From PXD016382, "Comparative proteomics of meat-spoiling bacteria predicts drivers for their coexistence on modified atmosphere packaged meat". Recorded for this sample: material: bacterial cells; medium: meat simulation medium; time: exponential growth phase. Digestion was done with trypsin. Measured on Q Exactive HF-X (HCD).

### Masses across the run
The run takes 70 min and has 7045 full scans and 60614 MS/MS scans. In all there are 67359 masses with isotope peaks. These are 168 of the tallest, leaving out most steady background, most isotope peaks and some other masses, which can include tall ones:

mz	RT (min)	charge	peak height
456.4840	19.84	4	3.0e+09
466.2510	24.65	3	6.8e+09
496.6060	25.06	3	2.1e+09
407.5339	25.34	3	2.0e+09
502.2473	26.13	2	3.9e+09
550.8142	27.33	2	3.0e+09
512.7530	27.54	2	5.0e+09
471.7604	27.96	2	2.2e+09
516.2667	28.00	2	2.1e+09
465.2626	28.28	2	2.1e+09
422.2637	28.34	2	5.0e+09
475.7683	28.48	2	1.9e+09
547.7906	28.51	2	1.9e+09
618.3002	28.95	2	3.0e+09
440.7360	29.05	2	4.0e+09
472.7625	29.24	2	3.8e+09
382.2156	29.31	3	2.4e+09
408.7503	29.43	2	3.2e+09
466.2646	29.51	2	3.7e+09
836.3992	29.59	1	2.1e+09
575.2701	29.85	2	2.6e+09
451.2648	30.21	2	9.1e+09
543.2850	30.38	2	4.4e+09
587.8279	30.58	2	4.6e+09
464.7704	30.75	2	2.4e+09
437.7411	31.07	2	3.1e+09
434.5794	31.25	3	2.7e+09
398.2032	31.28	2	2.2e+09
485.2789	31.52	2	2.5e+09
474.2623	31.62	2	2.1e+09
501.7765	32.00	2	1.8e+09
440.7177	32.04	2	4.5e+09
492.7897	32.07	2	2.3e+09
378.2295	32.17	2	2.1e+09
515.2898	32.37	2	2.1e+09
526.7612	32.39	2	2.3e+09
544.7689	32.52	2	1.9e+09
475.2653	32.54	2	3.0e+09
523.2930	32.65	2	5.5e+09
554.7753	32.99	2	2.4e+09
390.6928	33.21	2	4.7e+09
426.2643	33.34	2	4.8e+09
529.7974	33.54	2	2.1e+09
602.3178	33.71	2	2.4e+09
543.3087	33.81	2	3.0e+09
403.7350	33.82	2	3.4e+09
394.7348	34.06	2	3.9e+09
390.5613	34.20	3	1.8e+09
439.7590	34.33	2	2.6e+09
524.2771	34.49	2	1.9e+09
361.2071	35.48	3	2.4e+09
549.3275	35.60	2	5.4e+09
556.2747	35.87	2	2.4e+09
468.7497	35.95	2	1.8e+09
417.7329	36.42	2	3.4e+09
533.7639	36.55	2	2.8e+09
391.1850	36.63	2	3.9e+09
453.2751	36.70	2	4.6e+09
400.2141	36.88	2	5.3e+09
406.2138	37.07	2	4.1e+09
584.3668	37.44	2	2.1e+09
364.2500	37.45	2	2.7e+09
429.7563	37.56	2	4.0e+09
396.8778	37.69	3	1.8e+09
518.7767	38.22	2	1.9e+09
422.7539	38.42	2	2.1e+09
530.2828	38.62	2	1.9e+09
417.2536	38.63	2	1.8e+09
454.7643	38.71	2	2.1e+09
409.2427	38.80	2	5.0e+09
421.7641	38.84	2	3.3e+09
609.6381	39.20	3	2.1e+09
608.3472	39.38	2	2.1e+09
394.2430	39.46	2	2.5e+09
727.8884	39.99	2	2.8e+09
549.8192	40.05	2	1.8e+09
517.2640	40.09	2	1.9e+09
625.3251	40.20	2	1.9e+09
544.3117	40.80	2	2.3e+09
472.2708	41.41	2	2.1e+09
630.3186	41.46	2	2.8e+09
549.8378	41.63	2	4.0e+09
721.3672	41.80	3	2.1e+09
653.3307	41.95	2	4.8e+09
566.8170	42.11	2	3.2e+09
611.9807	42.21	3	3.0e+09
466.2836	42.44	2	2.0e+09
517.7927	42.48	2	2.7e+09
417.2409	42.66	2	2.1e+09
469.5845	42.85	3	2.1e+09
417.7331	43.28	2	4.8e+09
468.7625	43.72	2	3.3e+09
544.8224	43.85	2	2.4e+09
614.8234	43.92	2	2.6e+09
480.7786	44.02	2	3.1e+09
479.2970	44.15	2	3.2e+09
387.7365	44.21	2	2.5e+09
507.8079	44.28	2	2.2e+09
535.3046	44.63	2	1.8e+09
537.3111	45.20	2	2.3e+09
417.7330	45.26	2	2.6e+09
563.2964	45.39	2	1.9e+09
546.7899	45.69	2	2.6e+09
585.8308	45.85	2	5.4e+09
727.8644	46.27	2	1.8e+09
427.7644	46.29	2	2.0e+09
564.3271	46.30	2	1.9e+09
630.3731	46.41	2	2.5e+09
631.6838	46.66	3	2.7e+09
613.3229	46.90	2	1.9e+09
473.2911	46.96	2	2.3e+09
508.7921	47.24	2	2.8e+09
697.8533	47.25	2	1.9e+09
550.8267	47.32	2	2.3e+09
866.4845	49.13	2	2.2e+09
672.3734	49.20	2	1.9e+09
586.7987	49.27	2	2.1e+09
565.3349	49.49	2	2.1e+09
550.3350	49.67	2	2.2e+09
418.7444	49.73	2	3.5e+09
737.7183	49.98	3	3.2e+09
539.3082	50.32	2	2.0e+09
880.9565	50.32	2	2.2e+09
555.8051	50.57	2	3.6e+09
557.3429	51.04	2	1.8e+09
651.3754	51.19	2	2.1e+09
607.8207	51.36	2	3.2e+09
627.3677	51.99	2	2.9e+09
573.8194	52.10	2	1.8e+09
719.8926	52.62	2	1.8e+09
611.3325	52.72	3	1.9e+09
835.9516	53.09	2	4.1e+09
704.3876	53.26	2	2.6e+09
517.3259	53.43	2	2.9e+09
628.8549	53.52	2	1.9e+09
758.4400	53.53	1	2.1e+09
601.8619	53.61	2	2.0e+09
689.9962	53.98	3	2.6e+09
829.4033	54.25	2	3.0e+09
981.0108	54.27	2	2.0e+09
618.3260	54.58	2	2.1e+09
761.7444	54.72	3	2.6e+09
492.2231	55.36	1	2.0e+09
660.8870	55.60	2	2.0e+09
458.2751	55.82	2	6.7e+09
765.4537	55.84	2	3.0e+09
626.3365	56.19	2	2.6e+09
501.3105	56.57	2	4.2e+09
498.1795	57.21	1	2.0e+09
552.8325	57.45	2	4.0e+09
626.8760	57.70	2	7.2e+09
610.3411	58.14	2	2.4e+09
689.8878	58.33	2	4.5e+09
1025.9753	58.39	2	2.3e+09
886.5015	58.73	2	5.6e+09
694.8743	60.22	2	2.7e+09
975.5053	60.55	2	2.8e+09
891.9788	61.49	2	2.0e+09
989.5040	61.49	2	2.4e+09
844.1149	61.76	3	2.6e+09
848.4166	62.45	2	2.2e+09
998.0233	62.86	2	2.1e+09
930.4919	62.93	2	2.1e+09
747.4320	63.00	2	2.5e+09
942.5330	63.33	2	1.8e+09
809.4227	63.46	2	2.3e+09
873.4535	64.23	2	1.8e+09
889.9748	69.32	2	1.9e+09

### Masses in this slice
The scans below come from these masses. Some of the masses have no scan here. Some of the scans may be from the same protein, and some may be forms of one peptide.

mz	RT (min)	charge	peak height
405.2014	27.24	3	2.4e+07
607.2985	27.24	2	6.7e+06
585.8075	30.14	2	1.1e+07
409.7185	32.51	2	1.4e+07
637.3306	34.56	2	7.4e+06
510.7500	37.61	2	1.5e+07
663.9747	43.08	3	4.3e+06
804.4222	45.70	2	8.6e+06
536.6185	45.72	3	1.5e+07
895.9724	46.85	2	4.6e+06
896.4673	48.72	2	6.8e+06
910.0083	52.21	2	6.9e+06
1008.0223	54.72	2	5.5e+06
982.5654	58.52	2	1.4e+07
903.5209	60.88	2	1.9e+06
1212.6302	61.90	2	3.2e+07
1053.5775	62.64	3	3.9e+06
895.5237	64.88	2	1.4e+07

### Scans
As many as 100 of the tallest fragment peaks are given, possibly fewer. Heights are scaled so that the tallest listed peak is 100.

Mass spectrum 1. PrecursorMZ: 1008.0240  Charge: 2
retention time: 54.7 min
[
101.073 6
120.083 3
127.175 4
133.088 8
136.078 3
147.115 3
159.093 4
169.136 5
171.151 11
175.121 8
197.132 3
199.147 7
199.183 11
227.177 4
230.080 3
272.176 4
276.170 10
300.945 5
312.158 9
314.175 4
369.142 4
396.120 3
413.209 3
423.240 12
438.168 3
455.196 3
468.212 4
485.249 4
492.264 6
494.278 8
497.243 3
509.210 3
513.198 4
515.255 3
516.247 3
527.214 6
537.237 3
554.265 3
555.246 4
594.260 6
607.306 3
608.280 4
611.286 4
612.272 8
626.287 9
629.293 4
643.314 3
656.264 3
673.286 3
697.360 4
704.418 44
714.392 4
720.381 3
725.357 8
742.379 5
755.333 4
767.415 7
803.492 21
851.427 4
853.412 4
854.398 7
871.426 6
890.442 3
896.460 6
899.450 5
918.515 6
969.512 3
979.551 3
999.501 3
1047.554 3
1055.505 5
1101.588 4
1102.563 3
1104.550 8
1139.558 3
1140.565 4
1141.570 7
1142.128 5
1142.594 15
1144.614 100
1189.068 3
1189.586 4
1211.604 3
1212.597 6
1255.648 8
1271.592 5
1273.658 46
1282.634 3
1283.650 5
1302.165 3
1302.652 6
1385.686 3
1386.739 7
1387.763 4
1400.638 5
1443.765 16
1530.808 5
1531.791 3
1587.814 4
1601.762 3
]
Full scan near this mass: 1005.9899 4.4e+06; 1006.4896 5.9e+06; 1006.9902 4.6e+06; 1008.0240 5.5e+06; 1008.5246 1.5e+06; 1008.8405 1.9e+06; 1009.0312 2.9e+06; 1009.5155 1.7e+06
Peptide call: VVDNGSGIEPEDVPLAFTR, firm, 99%
Labelled peaks: 1144.61: y(10), 1273.66: y(11), 704.42: y(6), 803.49: y(7), 1443.77: y(13), 423.24: y(3), 171.15: a(2), 276.17: y(2), 312.16: int(DVP), 175.12: y(1), 1255.65: y(11)-H2O, 494.28: y(4), 725.36: b(8)-NH3, 612.27: b(7)-NH3, 1386.74: y(12), 854.40: b(9)-NH3, 199.15: b(2), 918.52: y(8), 871.43: b(9), 1530.81: y(14), 169.14: int(VP-CO), 742.38: b(8), 555.25: b(6)-NH3, 314.18: b(3), 629.29: b(7), 611.29: b(7)-H2O, 714.39: a(8), 853.41: b(9)-H2O, 1587.81: y(15), 468.21: b(5)-NH3, 230.08: int(DN), 1047.55: y(9), 197.13: int(VP), 120.08: Imm-F, 554.27: b(6)-H2O, 999.50: prec-NH3++

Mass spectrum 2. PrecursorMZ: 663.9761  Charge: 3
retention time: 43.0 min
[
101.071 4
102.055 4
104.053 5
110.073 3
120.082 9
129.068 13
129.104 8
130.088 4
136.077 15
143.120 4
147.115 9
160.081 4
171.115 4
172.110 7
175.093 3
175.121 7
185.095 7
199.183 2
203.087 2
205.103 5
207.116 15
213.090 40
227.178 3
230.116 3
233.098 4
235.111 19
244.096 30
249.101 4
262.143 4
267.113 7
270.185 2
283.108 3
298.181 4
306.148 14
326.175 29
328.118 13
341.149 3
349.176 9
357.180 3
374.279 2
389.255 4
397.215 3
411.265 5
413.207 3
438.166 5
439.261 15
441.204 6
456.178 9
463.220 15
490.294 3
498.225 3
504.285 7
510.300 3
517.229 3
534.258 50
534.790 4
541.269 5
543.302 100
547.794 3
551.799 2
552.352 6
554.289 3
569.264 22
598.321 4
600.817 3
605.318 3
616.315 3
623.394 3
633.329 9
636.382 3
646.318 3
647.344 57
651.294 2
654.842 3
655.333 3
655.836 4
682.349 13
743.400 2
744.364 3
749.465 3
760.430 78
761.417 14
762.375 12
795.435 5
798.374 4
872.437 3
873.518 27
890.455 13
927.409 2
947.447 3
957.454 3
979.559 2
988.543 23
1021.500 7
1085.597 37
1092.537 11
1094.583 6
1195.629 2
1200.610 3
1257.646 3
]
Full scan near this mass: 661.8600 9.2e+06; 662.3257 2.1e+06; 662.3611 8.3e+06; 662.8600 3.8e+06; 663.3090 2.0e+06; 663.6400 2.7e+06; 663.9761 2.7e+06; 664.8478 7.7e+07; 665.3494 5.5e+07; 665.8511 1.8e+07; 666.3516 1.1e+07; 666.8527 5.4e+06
Peptide call: EHPTWFENGQEEDTIR via the M+2 peak, good, 85%
Labelled peaks: 762.38: y(6), 633.33: y(5), 120.08: Imm-F, 175.12: y(1), 267.11: b(2), 504.29: y(4), 101.07: Imm-Q, 249.10: b(2)-H2O, 102.06: a(1), 389.26: y(3), 798.37: b(6), 744.36: y(6)-H2O, 947.45: y(8), 110.07: Imm-H, 651.29: b(5), 927.41: b(7)

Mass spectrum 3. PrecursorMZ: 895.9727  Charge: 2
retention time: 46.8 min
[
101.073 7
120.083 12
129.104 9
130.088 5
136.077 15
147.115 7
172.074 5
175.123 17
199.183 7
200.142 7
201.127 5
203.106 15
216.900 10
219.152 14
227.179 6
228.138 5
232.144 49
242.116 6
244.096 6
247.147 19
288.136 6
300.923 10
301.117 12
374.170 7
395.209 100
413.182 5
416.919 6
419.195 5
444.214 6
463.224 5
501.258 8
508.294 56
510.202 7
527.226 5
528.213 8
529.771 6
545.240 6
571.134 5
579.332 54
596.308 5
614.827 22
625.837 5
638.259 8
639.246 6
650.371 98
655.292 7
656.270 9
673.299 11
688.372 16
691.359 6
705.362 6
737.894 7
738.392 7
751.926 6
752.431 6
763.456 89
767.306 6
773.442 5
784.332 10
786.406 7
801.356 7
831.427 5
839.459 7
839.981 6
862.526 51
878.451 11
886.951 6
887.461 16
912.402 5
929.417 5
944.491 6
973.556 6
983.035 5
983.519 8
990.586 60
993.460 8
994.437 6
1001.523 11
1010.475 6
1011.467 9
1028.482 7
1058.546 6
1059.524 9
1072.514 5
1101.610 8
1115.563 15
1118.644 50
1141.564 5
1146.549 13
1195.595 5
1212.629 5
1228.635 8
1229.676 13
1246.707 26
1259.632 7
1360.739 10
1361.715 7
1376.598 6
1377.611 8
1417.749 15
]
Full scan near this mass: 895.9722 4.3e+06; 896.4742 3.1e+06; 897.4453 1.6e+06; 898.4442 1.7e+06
Peptide call: TTGNGNQQQVIAAIYGR, firm, 99%
Labelled peaks: 395.21: y(3), 650.37: y(6), 763.46: y(7), 990.59: y(9), 508.29: y(4), 579.33: y(5), 862.53: y(8), 1118.64: y(10), 232.14: y(2), 1246.71: y(11), 175.12: y(1), 887.46: prec-NH3++, 203.11: b(2), 136.08: Imm-Y, 1229.68: y(11)-NH3, 673.30: b(7), 1360.74: y(12), 784.33: b(8)-NH3, 656.27: b(7)-NH3, 1011.47: b(10)-NH3, 528.21: b(6)-NH3, 1101.61: y(10)-NH3, 801.36: b(8), 374.17: b(4), 786.41: y(15)-NH3++, 655.29: b(7)-H2O, 101.07: Imm-Q, 200.14: int(QV-CO), 1028.48: b(10), 1010.48: b(10)-H2O, 545.24: b(6), 242.12: b(3)-H2O, 973.56: y(9)-NH3, 413.18: b(5)-H2O, 1195.60: b(12)-NH3, 172.07: int(GN), 527.23: b(6)-H2O, 228.14: int(QV), 929.42: b(9), 1141.56: b(11)

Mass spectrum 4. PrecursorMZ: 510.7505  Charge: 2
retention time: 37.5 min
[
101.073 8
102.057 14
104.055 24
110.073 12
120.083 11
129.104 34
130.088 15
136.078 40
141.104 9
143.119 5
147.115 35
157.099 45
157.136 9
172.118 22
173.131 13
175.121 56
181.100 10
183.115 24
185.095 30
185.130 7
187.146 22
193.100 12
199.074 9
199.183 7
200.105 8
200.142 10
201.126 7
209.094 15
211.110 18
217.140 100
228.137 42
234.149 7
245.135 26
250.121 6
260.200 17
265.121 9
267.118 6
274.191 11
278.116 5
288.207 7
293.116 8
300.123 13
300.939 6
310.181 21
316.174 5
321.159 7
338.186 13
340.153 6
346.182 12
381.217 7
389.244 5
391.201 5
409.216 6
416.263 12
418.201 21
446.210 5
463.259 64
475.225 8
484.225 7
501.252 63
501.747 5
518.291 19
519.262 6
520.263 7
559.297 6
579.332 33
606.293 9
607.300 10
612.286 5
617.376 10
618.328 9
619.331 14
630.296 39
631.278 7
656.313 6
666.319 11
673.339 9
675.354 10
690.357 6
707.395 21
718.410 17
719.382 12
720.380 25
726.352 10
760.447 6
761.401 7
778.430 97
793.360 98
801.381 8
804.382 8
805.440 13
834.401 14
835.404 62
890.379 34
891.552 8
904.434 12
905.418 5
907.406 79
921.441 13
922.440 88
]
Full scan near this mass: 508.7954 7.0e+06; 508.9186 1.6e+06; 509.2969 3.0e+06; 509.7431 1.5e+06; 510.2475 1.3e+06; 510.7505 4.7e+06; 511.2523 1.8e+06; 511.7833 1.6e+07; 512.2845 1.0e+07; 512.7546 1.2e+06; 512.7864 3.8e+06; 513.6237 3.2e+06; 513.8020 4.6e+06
Peptide call: INYEYYR, firm, 99%
Labelled peaks: 793.36: y(5), 907.41: y(6), 501.25: y(3), 175.12: y(1), 228.14: b(2), 136.08: Imm-Y, 630.30: y(4), 890.38: y(6)-NH3, 211.11: b(2)-NH3, 102.06: Imm-E, 338.19: y(2), 200.14: a(2), 484.23: y(3)-NH3, 321.16: y(2)-NH3, 391.20: b(3), 612.29: y(4)-H2O, 501.75: prec-H2O++

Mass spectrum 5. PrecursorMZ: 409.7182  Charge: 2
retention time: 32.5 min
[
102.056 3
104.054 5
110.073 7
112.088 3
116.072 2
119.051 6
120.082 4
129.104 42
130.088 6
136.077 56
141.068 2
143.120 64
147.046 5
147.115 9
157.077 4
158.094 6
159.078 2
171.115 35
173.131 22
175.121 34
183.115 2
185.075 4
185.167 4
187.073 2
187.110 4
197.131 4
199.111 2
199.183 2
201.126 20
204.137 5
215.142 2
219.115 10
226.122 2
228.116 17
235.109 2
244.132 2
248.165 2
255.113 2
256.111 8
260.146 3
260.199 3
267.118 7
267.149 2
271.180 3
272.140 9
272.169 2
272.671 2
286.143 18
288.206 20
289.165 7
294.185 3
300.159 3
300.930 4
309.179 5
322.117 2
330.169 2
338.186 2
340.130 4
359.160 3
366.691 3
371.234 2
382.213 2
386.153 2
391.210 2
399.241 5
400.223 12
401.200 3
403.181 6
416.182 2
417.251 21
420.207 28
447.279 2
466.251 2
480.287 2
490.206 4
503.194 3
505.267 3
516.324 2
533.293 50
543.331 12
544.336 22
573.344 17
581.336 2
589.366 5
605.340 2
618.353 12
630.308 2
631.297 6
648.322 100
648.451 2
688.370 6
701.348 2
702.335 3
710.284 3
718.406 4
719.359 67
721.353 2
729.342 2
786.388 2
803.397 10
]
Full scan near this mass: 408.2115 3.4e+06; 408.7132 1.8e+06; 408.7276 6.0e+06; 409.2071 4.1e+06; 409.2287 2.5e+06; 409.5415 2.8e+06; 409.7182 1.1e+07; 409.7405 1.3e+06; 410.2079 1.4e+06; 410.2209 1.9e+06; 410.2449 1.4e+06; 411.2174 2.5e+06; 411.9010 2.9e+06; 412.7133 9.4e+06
Peptide call: VADIMNR, firm, 99%
Labelled peaks: 648.32: y(5), 719.36: y(6), 143.12: a(2), 533.29: y(4), 171.12: b(2), 175.12: y(1), 420.21: y(3), 286.14: b(3), 272.14: y(2)-NH3, 289.17: y(2), 158.09: y(1)-NH3, 403.18: y(3)-NH3, 631.30: y(5)-NH3, 104.05: Imm-M, 300.16: int(ADI), 401.20: prec-NH3++, 112.09: Imm-R-NH3, 702.34: y(6)-NH3, 159.08: int(AD-CO), 187.07: int(AD), 630.31: y(5)-H2O, 267.15: y(4)++, 701.35: y(6)-H2O

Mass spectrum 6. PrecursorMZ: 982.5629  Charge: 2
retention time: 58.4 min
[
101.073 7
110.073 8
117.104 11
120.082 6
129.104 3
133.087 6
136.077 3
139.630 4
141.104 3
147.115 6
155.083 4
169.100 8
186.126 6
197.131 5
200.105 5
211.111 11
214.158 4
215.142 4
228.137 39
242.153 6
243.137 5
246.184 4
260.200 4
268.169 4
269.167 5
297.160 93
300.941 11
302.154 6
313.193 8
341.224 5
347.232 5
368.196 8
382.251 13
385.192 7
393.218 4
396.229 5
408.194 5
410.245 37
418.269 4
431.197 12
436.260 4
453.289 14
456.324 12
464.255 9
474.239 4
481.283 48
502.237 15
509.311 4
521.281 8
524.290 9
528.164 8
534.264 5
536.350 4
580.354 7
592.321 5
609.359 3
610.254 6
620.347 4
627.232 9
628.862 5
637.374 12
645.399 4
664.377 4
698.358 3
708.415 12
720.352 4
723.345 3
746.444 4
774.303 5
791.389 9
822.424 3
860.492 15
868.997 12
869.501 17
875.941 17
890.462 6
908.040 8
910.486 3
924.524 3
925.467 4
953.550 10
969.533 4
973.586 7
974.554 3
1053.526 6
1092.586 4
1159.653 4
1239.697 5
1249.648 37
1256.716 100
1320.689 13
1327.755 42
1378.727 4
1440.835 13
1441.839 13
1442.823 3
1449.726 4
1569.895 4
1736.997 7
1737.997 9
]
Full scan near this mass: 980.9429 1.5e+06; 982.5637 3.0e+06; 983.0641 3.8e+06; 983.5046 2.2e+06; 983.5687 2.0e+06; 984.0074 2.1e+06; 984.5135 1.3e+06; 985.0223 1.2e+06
Peptide call: VQPAQIAPWLNTNLATVK, firm, 99%
Labelled peaks: 1256.72: y(11), 297.16: int(QPA), 481.28: int(PAQIA), 1327.76: y(12), 228.14: b(2), 410.25: int(PAQI), 869.50: y(16)++ isotope, 860.49: y(8), 1441.84: y(13) isotope, 1440.84: y(13), 869.00: y(16)++, 708.42: b(7), 637.37: b(6), 211.11: b(2)-NH3, 1738.00: y(16) isotope, 524.29: b(5), 313.19: int(AQI), 101.07: Imm-Q, 973.59: y(9), 1737.00: y(16), 147.12: y(1), 1239.70: y(11)-NH3, 396.23: b(4), 347.23: y(3), 628.86: y(11)++, 746.44: y(7), 1159.65: y(10), 645.40: y(6), 620.35: b(6)-NH3, 418.27: y(4), 246.18: y(2), 664.38: y(12)++, 129.10: y(1)-H2O, 924.52: y(17)-NH3++
Probably mixed in: LTPGFEAPVYVAWSASNR, charge 2, m/z 983.01; its peaks: 215.14: b(2), 720.35: y(6), 791.39: y(7), 890.46: y(8), 1053.53: y(9), 1249.65: y(11), 1320.69: y(12), 1449.73: y(13)

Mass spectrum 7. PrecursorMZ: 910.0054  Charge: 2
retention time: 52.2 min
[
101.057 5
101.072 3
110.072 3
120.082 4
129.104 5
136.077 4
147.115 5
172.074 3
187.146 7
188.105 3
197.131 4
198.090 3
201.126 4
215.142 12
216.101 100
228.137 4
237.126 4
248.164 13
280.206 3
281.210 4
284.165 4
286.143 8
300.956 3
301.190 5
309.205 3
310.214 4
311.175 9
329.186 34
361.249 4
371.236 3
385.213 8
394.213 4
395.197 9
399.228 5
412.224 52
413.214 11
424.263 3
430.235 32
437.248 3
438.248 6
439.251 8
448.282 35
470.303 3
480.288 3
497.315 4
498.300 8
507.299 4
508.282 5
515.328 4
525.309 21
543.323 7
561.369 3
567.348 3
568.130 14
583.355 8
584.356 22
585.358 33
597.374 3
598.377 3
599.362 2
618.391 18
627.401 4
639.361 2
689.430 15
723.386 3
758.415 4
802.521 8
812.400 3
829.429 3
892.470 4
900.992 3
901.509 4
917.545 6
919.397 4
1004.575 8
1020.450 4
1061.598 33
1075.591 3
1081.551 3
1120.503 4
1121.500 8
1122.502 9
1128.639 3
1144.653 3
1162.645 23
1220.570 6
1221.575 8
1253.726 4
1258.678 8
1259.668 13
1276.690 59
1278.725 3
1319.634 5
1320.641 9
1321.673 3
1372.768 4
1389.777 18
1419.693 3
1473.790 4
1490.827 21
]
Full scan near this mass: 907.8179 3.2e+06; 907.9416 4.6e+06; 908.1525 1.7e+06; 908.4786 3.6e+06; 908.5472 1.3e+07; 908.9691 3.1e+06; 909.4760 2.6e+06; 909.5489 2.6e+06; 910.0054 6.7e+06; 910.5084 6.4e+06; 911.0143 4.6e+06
Peptide call: TNITINTGSDIAGISITK, firm, 99%
Labelled peaks: 216.10: b(2), 1276.69: y(13), 412.22: b(4)-H2O, 448.28: y(4), 329.19: b(3), 1061.60: y(11), 430.24: b(4), 1162.65: y(12), 1490.83: y(15), 525.31: b(5)-H2O, 1389.78: y(14), 618.39: y(6), 689.43: y(7), 1259.67: y(13)-NH3, 248.16: y(2), 215.14: int(IT), 311.18: b(3)-H2O, 1258.68: y(13)-H2O, 1004.58: y(10), 802.52: y(8), 187.15: int(IT-CO), 543.32: b(5), 917.55: y(9), 147.12: y(1), 129.10: y(1)-H2O, 301.19: a(3), 361.25: y(3), 197.13: int(IT-H2O), 758.42: b(7), 201.13: int(IS), 515.33: a(5), 228.14: int(NI), 1473.79: y(15)-NH3, 371.24: int(GISI), 561.37: y(5), 900.99: prec-H2O++, 198.09: b(2)-H2O, 188.11: a(2), 639.36: b(6)-H2O
Probably mixed in: GLDIVVVTTAQNDEEGR, charge 2, m/z 908.46; its peaks: 286.14: b(3), 399.23: b(4), 498.30: b(5), 1120.50: y(10)

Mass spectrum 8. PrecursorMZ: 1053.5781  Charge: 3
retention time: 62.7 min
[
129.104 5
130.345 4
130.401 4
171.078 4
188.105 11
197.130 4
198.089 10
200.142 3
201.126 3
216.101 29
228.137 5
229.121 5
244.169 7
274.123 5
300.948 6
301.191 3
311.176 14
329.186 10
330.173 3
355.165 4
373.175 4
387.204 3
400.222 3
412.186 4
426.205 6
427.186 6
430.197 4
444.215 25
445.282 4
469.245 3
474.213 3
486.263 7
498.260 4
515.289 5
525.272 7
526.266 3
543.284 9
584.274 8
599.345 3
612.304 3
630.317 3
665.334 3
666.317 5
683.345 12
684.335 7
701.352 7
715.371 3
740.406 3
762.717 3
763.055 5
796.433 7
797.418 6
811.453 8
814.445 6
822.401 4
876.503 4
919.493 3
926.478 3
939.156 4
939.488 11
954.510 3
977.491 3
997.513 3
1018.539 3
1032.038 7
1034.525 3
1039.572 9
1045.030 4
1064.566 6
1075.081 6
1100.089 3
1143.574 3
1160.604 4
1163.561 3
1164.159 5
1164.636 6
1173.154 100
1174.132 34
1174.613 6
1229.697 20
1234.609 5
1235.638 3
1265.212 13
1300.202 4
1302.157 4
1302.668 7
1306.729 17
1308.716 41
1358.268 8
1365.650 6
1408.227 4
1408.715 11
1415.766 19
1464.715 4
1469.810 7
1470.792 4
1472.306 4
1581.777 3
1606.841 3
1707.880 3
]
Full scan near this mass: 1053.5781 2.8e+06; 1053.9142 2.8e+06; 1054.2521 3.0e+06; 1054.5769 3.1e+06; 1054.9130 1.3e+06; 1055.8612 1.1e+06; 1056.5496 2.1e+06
Peptide call: NTIDVSAIPVLQSLTHYPVIADASHAAGVAK, firm, 99%
Labelled peaks: 1173.15: y(23)++, 1308.72: y(26)++, 216.10: b(2), 444.22: b(4), 1229.70: y(24)++, 1415.77: y(28)++, 1306.73: y(14), 311.18: b(3)-H2O, 1265.21: y(25)++, 683.35: b(7)-H2O, 188.11: a(2), 198.09: b(2)-H2O, 329.19: b(3), 543.28: b(5), 1358.27: y(27)++, 811.45: y(9), 796.43: b(8)-H2O, 525.27: b(5)-H2O, 684.34: b(7)-NH3, 1469.81: y(15), 701.35: b(7), 426.21: b(4)-H2O, 1164.64: y(23)-NH3++, 427.19: b(4)-NH3, 797.42: b(8)-NH3, 1075.08: y(21)++, 814.45: b(8), 129.10: y(1)-H2O, 229.12: int(ID), 515.29: a(5), 228.14: int(AGV), 1164.16: y(23)-H2O++, 1472.31: y(29)++, 197.13: int(PV), 445.28: y(5), 1300.20: y(26)-NH3++, 373.18: int(DVSA), 1606.84: y(16), 200.14: y(2)-H2O, 526.27: b(5)-NH3, 201.13: y(2)-NH3, 740.41: y(8), 997.51: y(11), 612.30: b(6)-H2O, 630.32: b(6), 301.19: a(3), 1707.88: y(17), 954.51: y(19)++, 1018.54: y(20)++, 926.48: y(10)

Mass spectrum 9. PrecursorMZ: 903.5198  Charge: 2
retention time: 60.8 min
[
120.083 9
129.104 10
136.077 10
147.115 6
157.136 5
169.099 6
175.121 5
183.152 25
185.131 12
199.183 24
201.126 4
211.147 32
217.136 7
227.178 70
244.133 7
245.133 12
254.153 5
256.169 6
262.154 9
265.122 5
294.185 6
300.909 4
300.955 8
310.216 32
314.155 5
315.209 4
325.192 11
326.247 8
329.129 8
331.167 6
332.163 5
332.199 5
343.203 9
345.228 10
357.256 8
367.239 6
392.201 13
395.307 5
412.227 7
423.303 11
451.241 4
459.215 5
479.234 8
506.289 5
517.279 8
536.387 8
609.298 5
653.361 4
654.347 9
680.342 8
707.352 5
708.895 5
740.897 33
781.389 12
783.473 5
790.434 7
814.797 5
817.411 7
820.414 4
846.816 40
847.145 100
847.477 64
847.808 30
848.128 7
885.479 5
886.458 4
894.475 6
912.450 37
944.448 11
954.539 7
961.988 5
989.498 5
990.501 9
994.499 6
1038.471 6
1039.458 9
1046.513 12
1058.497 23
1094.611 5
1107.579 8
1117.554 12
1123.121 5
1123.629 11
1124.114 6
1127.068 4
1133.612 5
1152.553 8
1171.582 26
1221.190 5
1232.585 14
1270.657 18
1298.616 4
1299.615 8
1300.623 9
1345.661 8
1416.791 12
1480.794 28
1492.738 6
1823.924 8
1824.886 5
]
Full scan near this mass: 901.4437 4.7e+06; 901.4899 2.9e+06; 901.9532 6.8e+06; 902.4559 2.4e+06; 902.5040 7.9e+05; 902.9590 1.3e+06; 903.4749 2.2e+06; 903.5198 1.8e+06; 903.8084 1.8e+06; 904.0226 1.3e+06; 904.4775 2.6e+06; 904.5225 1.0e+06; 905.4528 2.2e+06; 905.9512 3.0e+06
Peptide call: LLVPIVINYTASDM[Oxidation]LK, firm, 99%
Labelled peaks: 227.18: b(2), 740.90: y(13)++, 310.22: int(LVP), 1480.79: y(13), 1171.58: y(10), 199.18: a(2), 1058.50: y(9), 1270.66: y(11), 781.39: y(7), 1416.79: y(13)-CH4SO, 944.45: y(8), 423.30: b(4), 129.10: y(1)-H2O, 136.08: Imm-Y, 1107.58: y(10)-CH4SO, 680.34: y(6), 326.25: b(3), 536.39: b(5), 790.43: y(14)++, 994.50: y(9)-CH4SO, 147.12: y(1), 609.30: y(5), 395.31: a(4), 708.90: y(13)-CH4SO++

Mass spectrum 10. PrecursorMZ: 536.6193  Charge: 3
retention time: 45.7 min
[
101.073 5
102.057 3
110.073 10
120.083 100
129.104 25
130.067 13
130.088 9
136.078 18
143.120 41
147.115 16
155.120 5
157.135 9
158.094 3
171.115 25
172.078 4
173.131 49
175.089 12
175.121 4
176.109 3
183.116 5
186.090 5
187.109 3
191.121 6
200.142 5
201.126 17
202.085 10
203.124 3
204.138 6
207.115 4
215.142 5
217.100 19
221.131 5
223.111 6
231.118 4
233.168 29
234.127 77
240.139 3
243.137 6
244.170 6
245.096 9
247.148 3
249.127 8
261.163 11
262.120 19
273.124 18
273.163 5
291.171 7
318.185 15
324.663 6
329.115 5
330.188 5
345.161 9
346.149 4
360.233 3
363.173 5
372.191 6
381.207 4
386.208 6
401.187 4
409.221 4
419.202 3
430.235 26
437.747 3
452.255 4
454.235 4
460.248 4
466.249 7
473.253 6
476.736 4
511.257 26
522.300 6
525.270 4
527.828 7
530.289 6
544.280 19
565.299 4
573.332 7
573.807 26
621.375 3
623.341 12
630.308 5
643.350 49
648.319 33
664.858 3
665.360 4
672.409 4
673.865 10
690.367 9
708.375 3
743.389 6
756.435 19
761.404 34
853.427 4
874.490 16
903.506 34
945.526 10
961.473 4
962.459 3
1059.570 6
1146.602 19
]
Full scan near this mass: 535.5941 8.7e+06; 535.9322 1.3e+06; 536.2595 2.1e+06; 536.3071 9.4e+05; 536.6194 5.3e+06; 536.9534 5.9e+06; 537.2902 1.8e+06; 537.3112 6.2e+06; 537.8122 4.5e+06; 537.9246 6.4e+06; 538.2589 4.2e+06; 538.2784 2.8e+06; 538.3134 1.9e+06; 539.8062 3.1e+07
Peptide call: NFTVSNAIIHGYGSK, firm, 99%
Labelled peaks: 120.08: Imm-F, 234.13: a(2), 173.13: int(TV-CO), 761.40: y(7), 648.32: y(6), 573.81: y(11)++, 511.26: y(5), 129.10: y(1)-H2O, 262.12: b(2), 1146.60: y(11), 136.08: Imm-Y, 273.12: int(SNA), 201.13: int(TV), 874.49: y(8), 147.12: y(1), 623.34: y(12)++, 110.07: Imm-H, 202.09: int(SN), 945.53: y(9), 673.87: y(13)++, 130.09: y(1)-NH3, 345.16: b(3)-H2O, 245.10: b(2)-NH3, 249.13: int(FT), 291.17: y(3), 372.19: int(VSNA), 743.39: y(7)-H2O, 530.29: y(10)++, 324.66: y(6)++, 386.21: int(SNAI), 1059.57: y(10), 221.13: int(FT-CO), 363.17: b(3), 273.16: y(3)-H2O, 183.12: int(TV-H2O), 186.09: int(NA), 630.31: y(6)-H2O, 565.30: y(11)-NH3++, 454.24: y(4), 381.21: y(7)++, 665.36: y(13)-H2O++ isotope, 187.11: int(VS), 158.09: int(NA-CO), 664.86: y(13)-H2O++, 437.75: y(8)++

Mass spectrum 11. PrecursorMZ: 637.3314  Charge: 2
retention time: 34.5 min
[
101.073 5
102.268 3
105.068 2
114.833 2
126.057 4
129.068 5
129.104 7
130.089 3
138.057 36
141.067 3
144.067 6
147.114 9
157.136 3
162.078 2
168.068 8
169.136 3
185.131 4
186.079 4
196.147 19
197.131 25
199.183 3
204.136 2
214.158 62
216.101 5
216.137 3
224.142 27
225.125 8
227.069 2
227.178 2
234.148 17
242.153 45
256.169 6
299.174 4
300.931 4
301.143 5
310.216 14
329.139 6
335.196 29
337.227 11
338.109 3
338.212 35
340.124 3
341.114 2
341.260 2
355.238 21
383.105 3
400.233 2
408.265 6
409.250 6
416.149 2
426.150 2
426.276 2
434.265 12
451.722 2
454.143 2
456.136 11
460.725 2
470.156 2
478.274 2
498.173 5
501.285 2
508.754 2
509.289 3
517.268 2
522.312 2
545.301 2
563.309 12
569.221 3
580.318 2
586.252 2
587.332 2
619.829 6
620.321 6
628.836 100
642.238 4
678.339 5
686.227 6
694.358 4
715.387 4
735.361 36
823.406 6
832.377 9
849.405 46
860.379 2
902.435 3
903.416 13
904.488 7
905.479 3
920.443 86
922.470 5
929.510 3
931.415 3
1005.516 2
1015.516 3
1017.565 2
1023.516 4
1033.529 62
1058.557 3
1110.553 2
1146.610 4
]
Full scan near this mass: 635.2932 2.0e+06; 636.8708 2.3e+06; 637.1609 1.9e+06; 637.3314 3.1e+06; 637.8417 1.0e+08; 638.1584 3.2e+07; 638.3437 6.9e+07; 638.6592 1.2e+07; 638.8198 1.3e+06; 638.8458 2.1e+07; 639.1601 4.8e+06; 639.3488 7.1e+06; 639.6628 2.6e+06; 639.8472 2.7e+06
Peptide call: SQETLDVTPQR, good, 85%
Labelled peaks: 101.07: Imm-Q, 216.10: b(2), 715.39: y(6), 1058.56: y(9), 929.51: y(8), 400.23: y(3), 501.29: y(4)
Probably mixed in: QLIANGDEVTSK, charge 2, m/z 637.84; its peaks: 147.11: y(1), 234.15: y(2), 242.15: b(2), 335.20: y(3), 355.24: b(3), 426.28: b(4), 434.27: y(4), 563.31: y(5), 678.34: y(6), 735.36: y(7), 849.41: y(8), 920.44: y(9), 1033.53: y(10), 1146.61: y(11)

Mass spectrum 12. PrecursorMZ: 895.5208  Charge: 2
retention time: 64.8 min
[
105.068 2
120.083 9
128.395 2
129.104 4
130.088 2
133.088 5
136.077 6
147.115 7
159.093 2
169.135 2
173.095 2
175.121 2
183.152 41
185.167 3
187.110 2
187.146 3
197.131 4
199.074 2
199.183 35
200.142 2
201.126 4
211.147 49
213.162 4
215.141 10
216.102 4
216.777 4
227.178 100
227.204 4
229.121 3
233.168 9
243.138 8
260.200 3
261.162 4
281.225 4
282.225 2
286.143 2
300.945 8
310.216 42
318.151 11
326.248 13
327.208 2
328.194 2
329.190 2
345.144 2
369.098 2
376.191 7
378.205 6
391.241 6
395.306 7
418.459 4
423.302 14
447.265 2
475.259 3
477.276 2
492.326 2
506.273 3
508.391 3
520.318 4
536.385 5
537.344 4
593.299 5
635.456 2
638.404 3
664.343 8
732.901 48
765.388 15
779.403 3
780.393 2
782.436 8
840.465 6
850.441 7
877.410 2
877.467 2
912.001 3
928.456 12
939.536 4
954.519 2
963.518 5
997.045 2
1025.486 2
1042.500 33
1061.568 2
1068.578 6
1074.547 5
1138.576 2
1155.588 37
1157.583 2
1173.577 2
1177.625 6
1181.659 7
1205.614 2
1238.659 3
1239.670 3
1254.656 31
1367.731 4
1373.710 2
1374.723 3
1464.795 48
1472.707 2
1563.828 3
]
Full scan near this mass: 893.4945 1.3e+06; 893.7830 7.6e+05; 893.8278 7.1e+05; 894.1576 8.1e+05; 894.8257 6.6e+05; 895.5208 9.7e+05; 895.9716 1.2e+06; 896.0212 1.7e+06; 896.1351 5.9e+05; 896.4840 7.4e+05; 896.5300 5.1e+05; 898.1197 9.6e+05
Compared with scan 9, this peptide measures about 16.00 Da lighter. Shared peaks include that scan's b(2), b(3), b(4), b(5) and y(1). Moved by the same mass: scan 9's y(5) to 593.30, y(6) to 664.34, y(7) to 765.39, y(8) to 928.46, y(9) to 1042.50.
Peptide call: LLVPIVINYTASDMLK, firm, 99%
Labelled peaks: 227.18: b(2), 211.15: int(PI), 1464.80: y(13), 732.90: y(13)++, 310.22: int(LVP), 183.15: int(PI-CO), 1155.59: y(10), 199.18: a(2), 1042.50: y(9), 1254.66: y(11), 765.39: y(7), 423.30: b(4), 326.25: b(3), 928.46: y(8), 782.44: y(14)++, 664.34: y(6), 395.31: a(4), 147.12: y(1), 136.08: Imm-Y, 391.24: y(3), 536.39: b(5), 593.30: y(5), 537.34: int(PIVIN), 197.13: int(VP), 1367.73: y(12), 129.10: y(1)-H2O, 213.16: int(LV), 185.17: int(LV-CO), 506.27: y(4), 260.20: y(2), 508.39: a(5), 635.46: b(6), 130.09: y(1)-NH3, 173.10: int(TA), 169.14: int(VP-CO), 327.21: int(VIN)

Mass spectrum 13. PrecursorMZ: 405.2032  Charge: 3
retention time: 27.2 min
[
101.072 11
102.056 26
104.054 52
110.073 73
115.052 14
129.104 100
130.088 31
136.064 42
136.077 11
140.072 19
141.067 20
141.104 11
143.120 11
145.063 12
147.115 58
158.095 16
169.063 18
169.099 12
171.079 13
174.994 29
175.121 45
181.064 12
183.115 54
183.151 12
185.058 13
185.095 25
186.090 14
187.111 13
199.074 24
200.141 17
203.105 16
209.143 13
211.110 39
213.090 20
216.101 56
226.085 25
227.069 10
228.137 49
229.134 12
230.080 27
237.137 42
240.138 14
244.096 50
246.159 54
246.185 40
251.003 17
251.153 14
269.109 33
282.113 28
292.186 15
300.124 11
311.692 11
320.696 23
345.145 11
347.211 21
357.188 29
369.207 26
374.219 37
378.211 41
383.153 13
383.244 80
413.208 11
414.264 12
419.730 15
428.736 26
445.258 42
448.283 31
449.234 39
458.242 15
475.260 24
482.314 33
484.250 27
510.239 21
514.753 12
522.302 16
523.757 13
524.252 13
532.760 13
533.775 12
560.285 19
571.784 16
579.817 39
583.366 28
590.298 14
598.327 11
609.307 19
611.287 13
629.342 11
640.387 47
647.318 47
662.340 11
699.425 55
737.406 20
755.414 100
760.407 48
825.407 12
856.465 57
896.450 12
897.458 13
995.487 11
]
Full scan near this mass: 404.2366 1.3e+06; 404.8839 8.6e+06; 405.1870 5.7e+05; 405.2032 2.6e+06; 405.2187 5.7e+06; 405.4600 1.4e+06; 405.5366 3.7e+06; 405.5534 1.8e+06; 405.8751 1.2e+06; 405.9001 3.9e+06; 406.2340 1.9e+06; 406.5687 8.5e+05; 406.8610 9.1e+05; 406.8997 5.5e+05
Peptide call: ANMHLSDAQAR, firm, 99%
Labelled peaks: 110.07: Imm-H, 246.16: y(2), 104.05: Imm-M, 760.41: y(7), 647.32: y(6), 175.12: y(1), 445.26: y(4), 449.23: y(8)++, 374.22: y(3), 357.19: y(3)-NH3, 560.29: y(5), 169.06: b(2)-NH3, 158.10: a(2), 571.78: y(10)++, 186.09: b(2), 897.46: y(8), 383.15: int(NMH), 514.75: y(9)++, 229.13: y(2)-NH3, 101.07: Imm-Q

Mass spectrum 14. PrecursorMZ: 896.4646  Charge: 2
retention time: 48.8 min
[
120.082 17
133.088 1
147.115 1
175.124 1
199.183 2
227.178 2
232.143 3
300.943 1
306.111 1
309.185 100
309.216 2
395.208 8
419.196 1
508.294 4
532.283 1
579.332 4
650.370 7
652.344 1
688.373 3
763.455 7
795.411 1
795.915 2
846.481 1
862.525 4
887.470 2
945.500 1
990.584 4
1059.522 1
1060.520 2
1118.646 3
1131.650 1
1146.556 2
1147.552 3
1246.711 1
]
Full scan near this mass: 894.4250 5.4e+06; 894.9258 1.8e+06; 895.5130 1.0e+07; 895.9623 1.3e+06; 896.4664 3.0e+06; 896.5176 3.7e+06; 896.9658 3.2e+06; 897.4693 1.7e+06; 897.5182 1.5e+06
Against scan 3, this peptide measures about 0.98 Da heavier. Recurring here: scan 3's y(4), y(5), y(6), y(7), y(8), y(9), y(10) and y(11).
Peptide call: TTGN[Deamidated]GNQQQVIAAIYGR, fair, 80% or TTGNGN[Deamidated]QQQVIAAIYGR, speculative, 15%
Localization is not certain.
Labelled peaks, assuming the first: 395.21: y(3), 650.37: y(6), 763.46: y(7), 579.33: y(5), 990.58: y(9), 862.53: y(8), 508.29: y(4), 232.14: y(2), 1118.65: y(10), 795.92: y(15)++ isotope, 175.12: y(1), 795.41: y(15)++, 1246.71: y(11)

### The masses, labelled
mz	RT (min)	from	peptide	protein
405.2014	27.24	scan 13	ANMHLSDAQAR	mutL
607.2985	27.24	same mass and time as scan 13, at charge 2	ANMHLSDAQAR	mutL
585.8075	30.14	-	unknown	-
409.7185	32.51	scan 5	VADIMNR	mutL
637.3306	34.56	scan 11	SQETLDVTPQR	mutL
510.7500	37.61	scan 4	INYEYYR	mutL
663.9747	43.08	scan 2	EHPTWFENGQEEDTIR via the M+2 peak	mutL
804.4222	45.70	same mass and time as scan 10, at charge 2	NFTVSNAIIHGYGSK	mutL
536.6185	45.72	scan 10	NFTVSNAIIHGYGSK	mutL
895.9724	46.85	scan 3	TTGNGNQQQVIAAIYGR	mutL
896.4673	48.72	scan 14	TTGN[Deamidated]GNQQQVIAAIYGR (site uncertain)	mutL
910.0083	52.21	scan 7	TNITINTGSDIAGISITK	mutL
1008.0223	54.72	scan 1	VVDNGSGIEPEDVPLAFTR	mutL
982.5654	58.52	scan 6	VQPAQIAPWLNTNLATVK	mutL
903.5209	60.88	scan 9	LLVPIVINYTASDM[Oxidation]LK	mutL
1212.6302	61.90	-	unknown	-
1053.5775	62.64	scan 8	NTIDVSAIPVLQSLTHYPVIADASHAAGVAK	2-keto-3-deoxy-D-arabino-heptulosonate-7-phosphate synthase I beta (A0ABM9V1F6)
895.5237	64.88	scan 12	LLVPIVINYTASDMLK	mutL

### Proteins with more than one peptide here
- Scans 1, 2, 3, 4, 5, 6, 7, 9, 10, 11, 12, 13 and 14: 11 peptides of DNA mismatch repair protein MutL (mutL, A0ABP2B6U2). These scans cover residues 57-75, 171-177, 199-215, 261-275, 351-368, 374-391, 442-452, 490-496, 509-524, 551-566 and 599-609 of its 661 residues.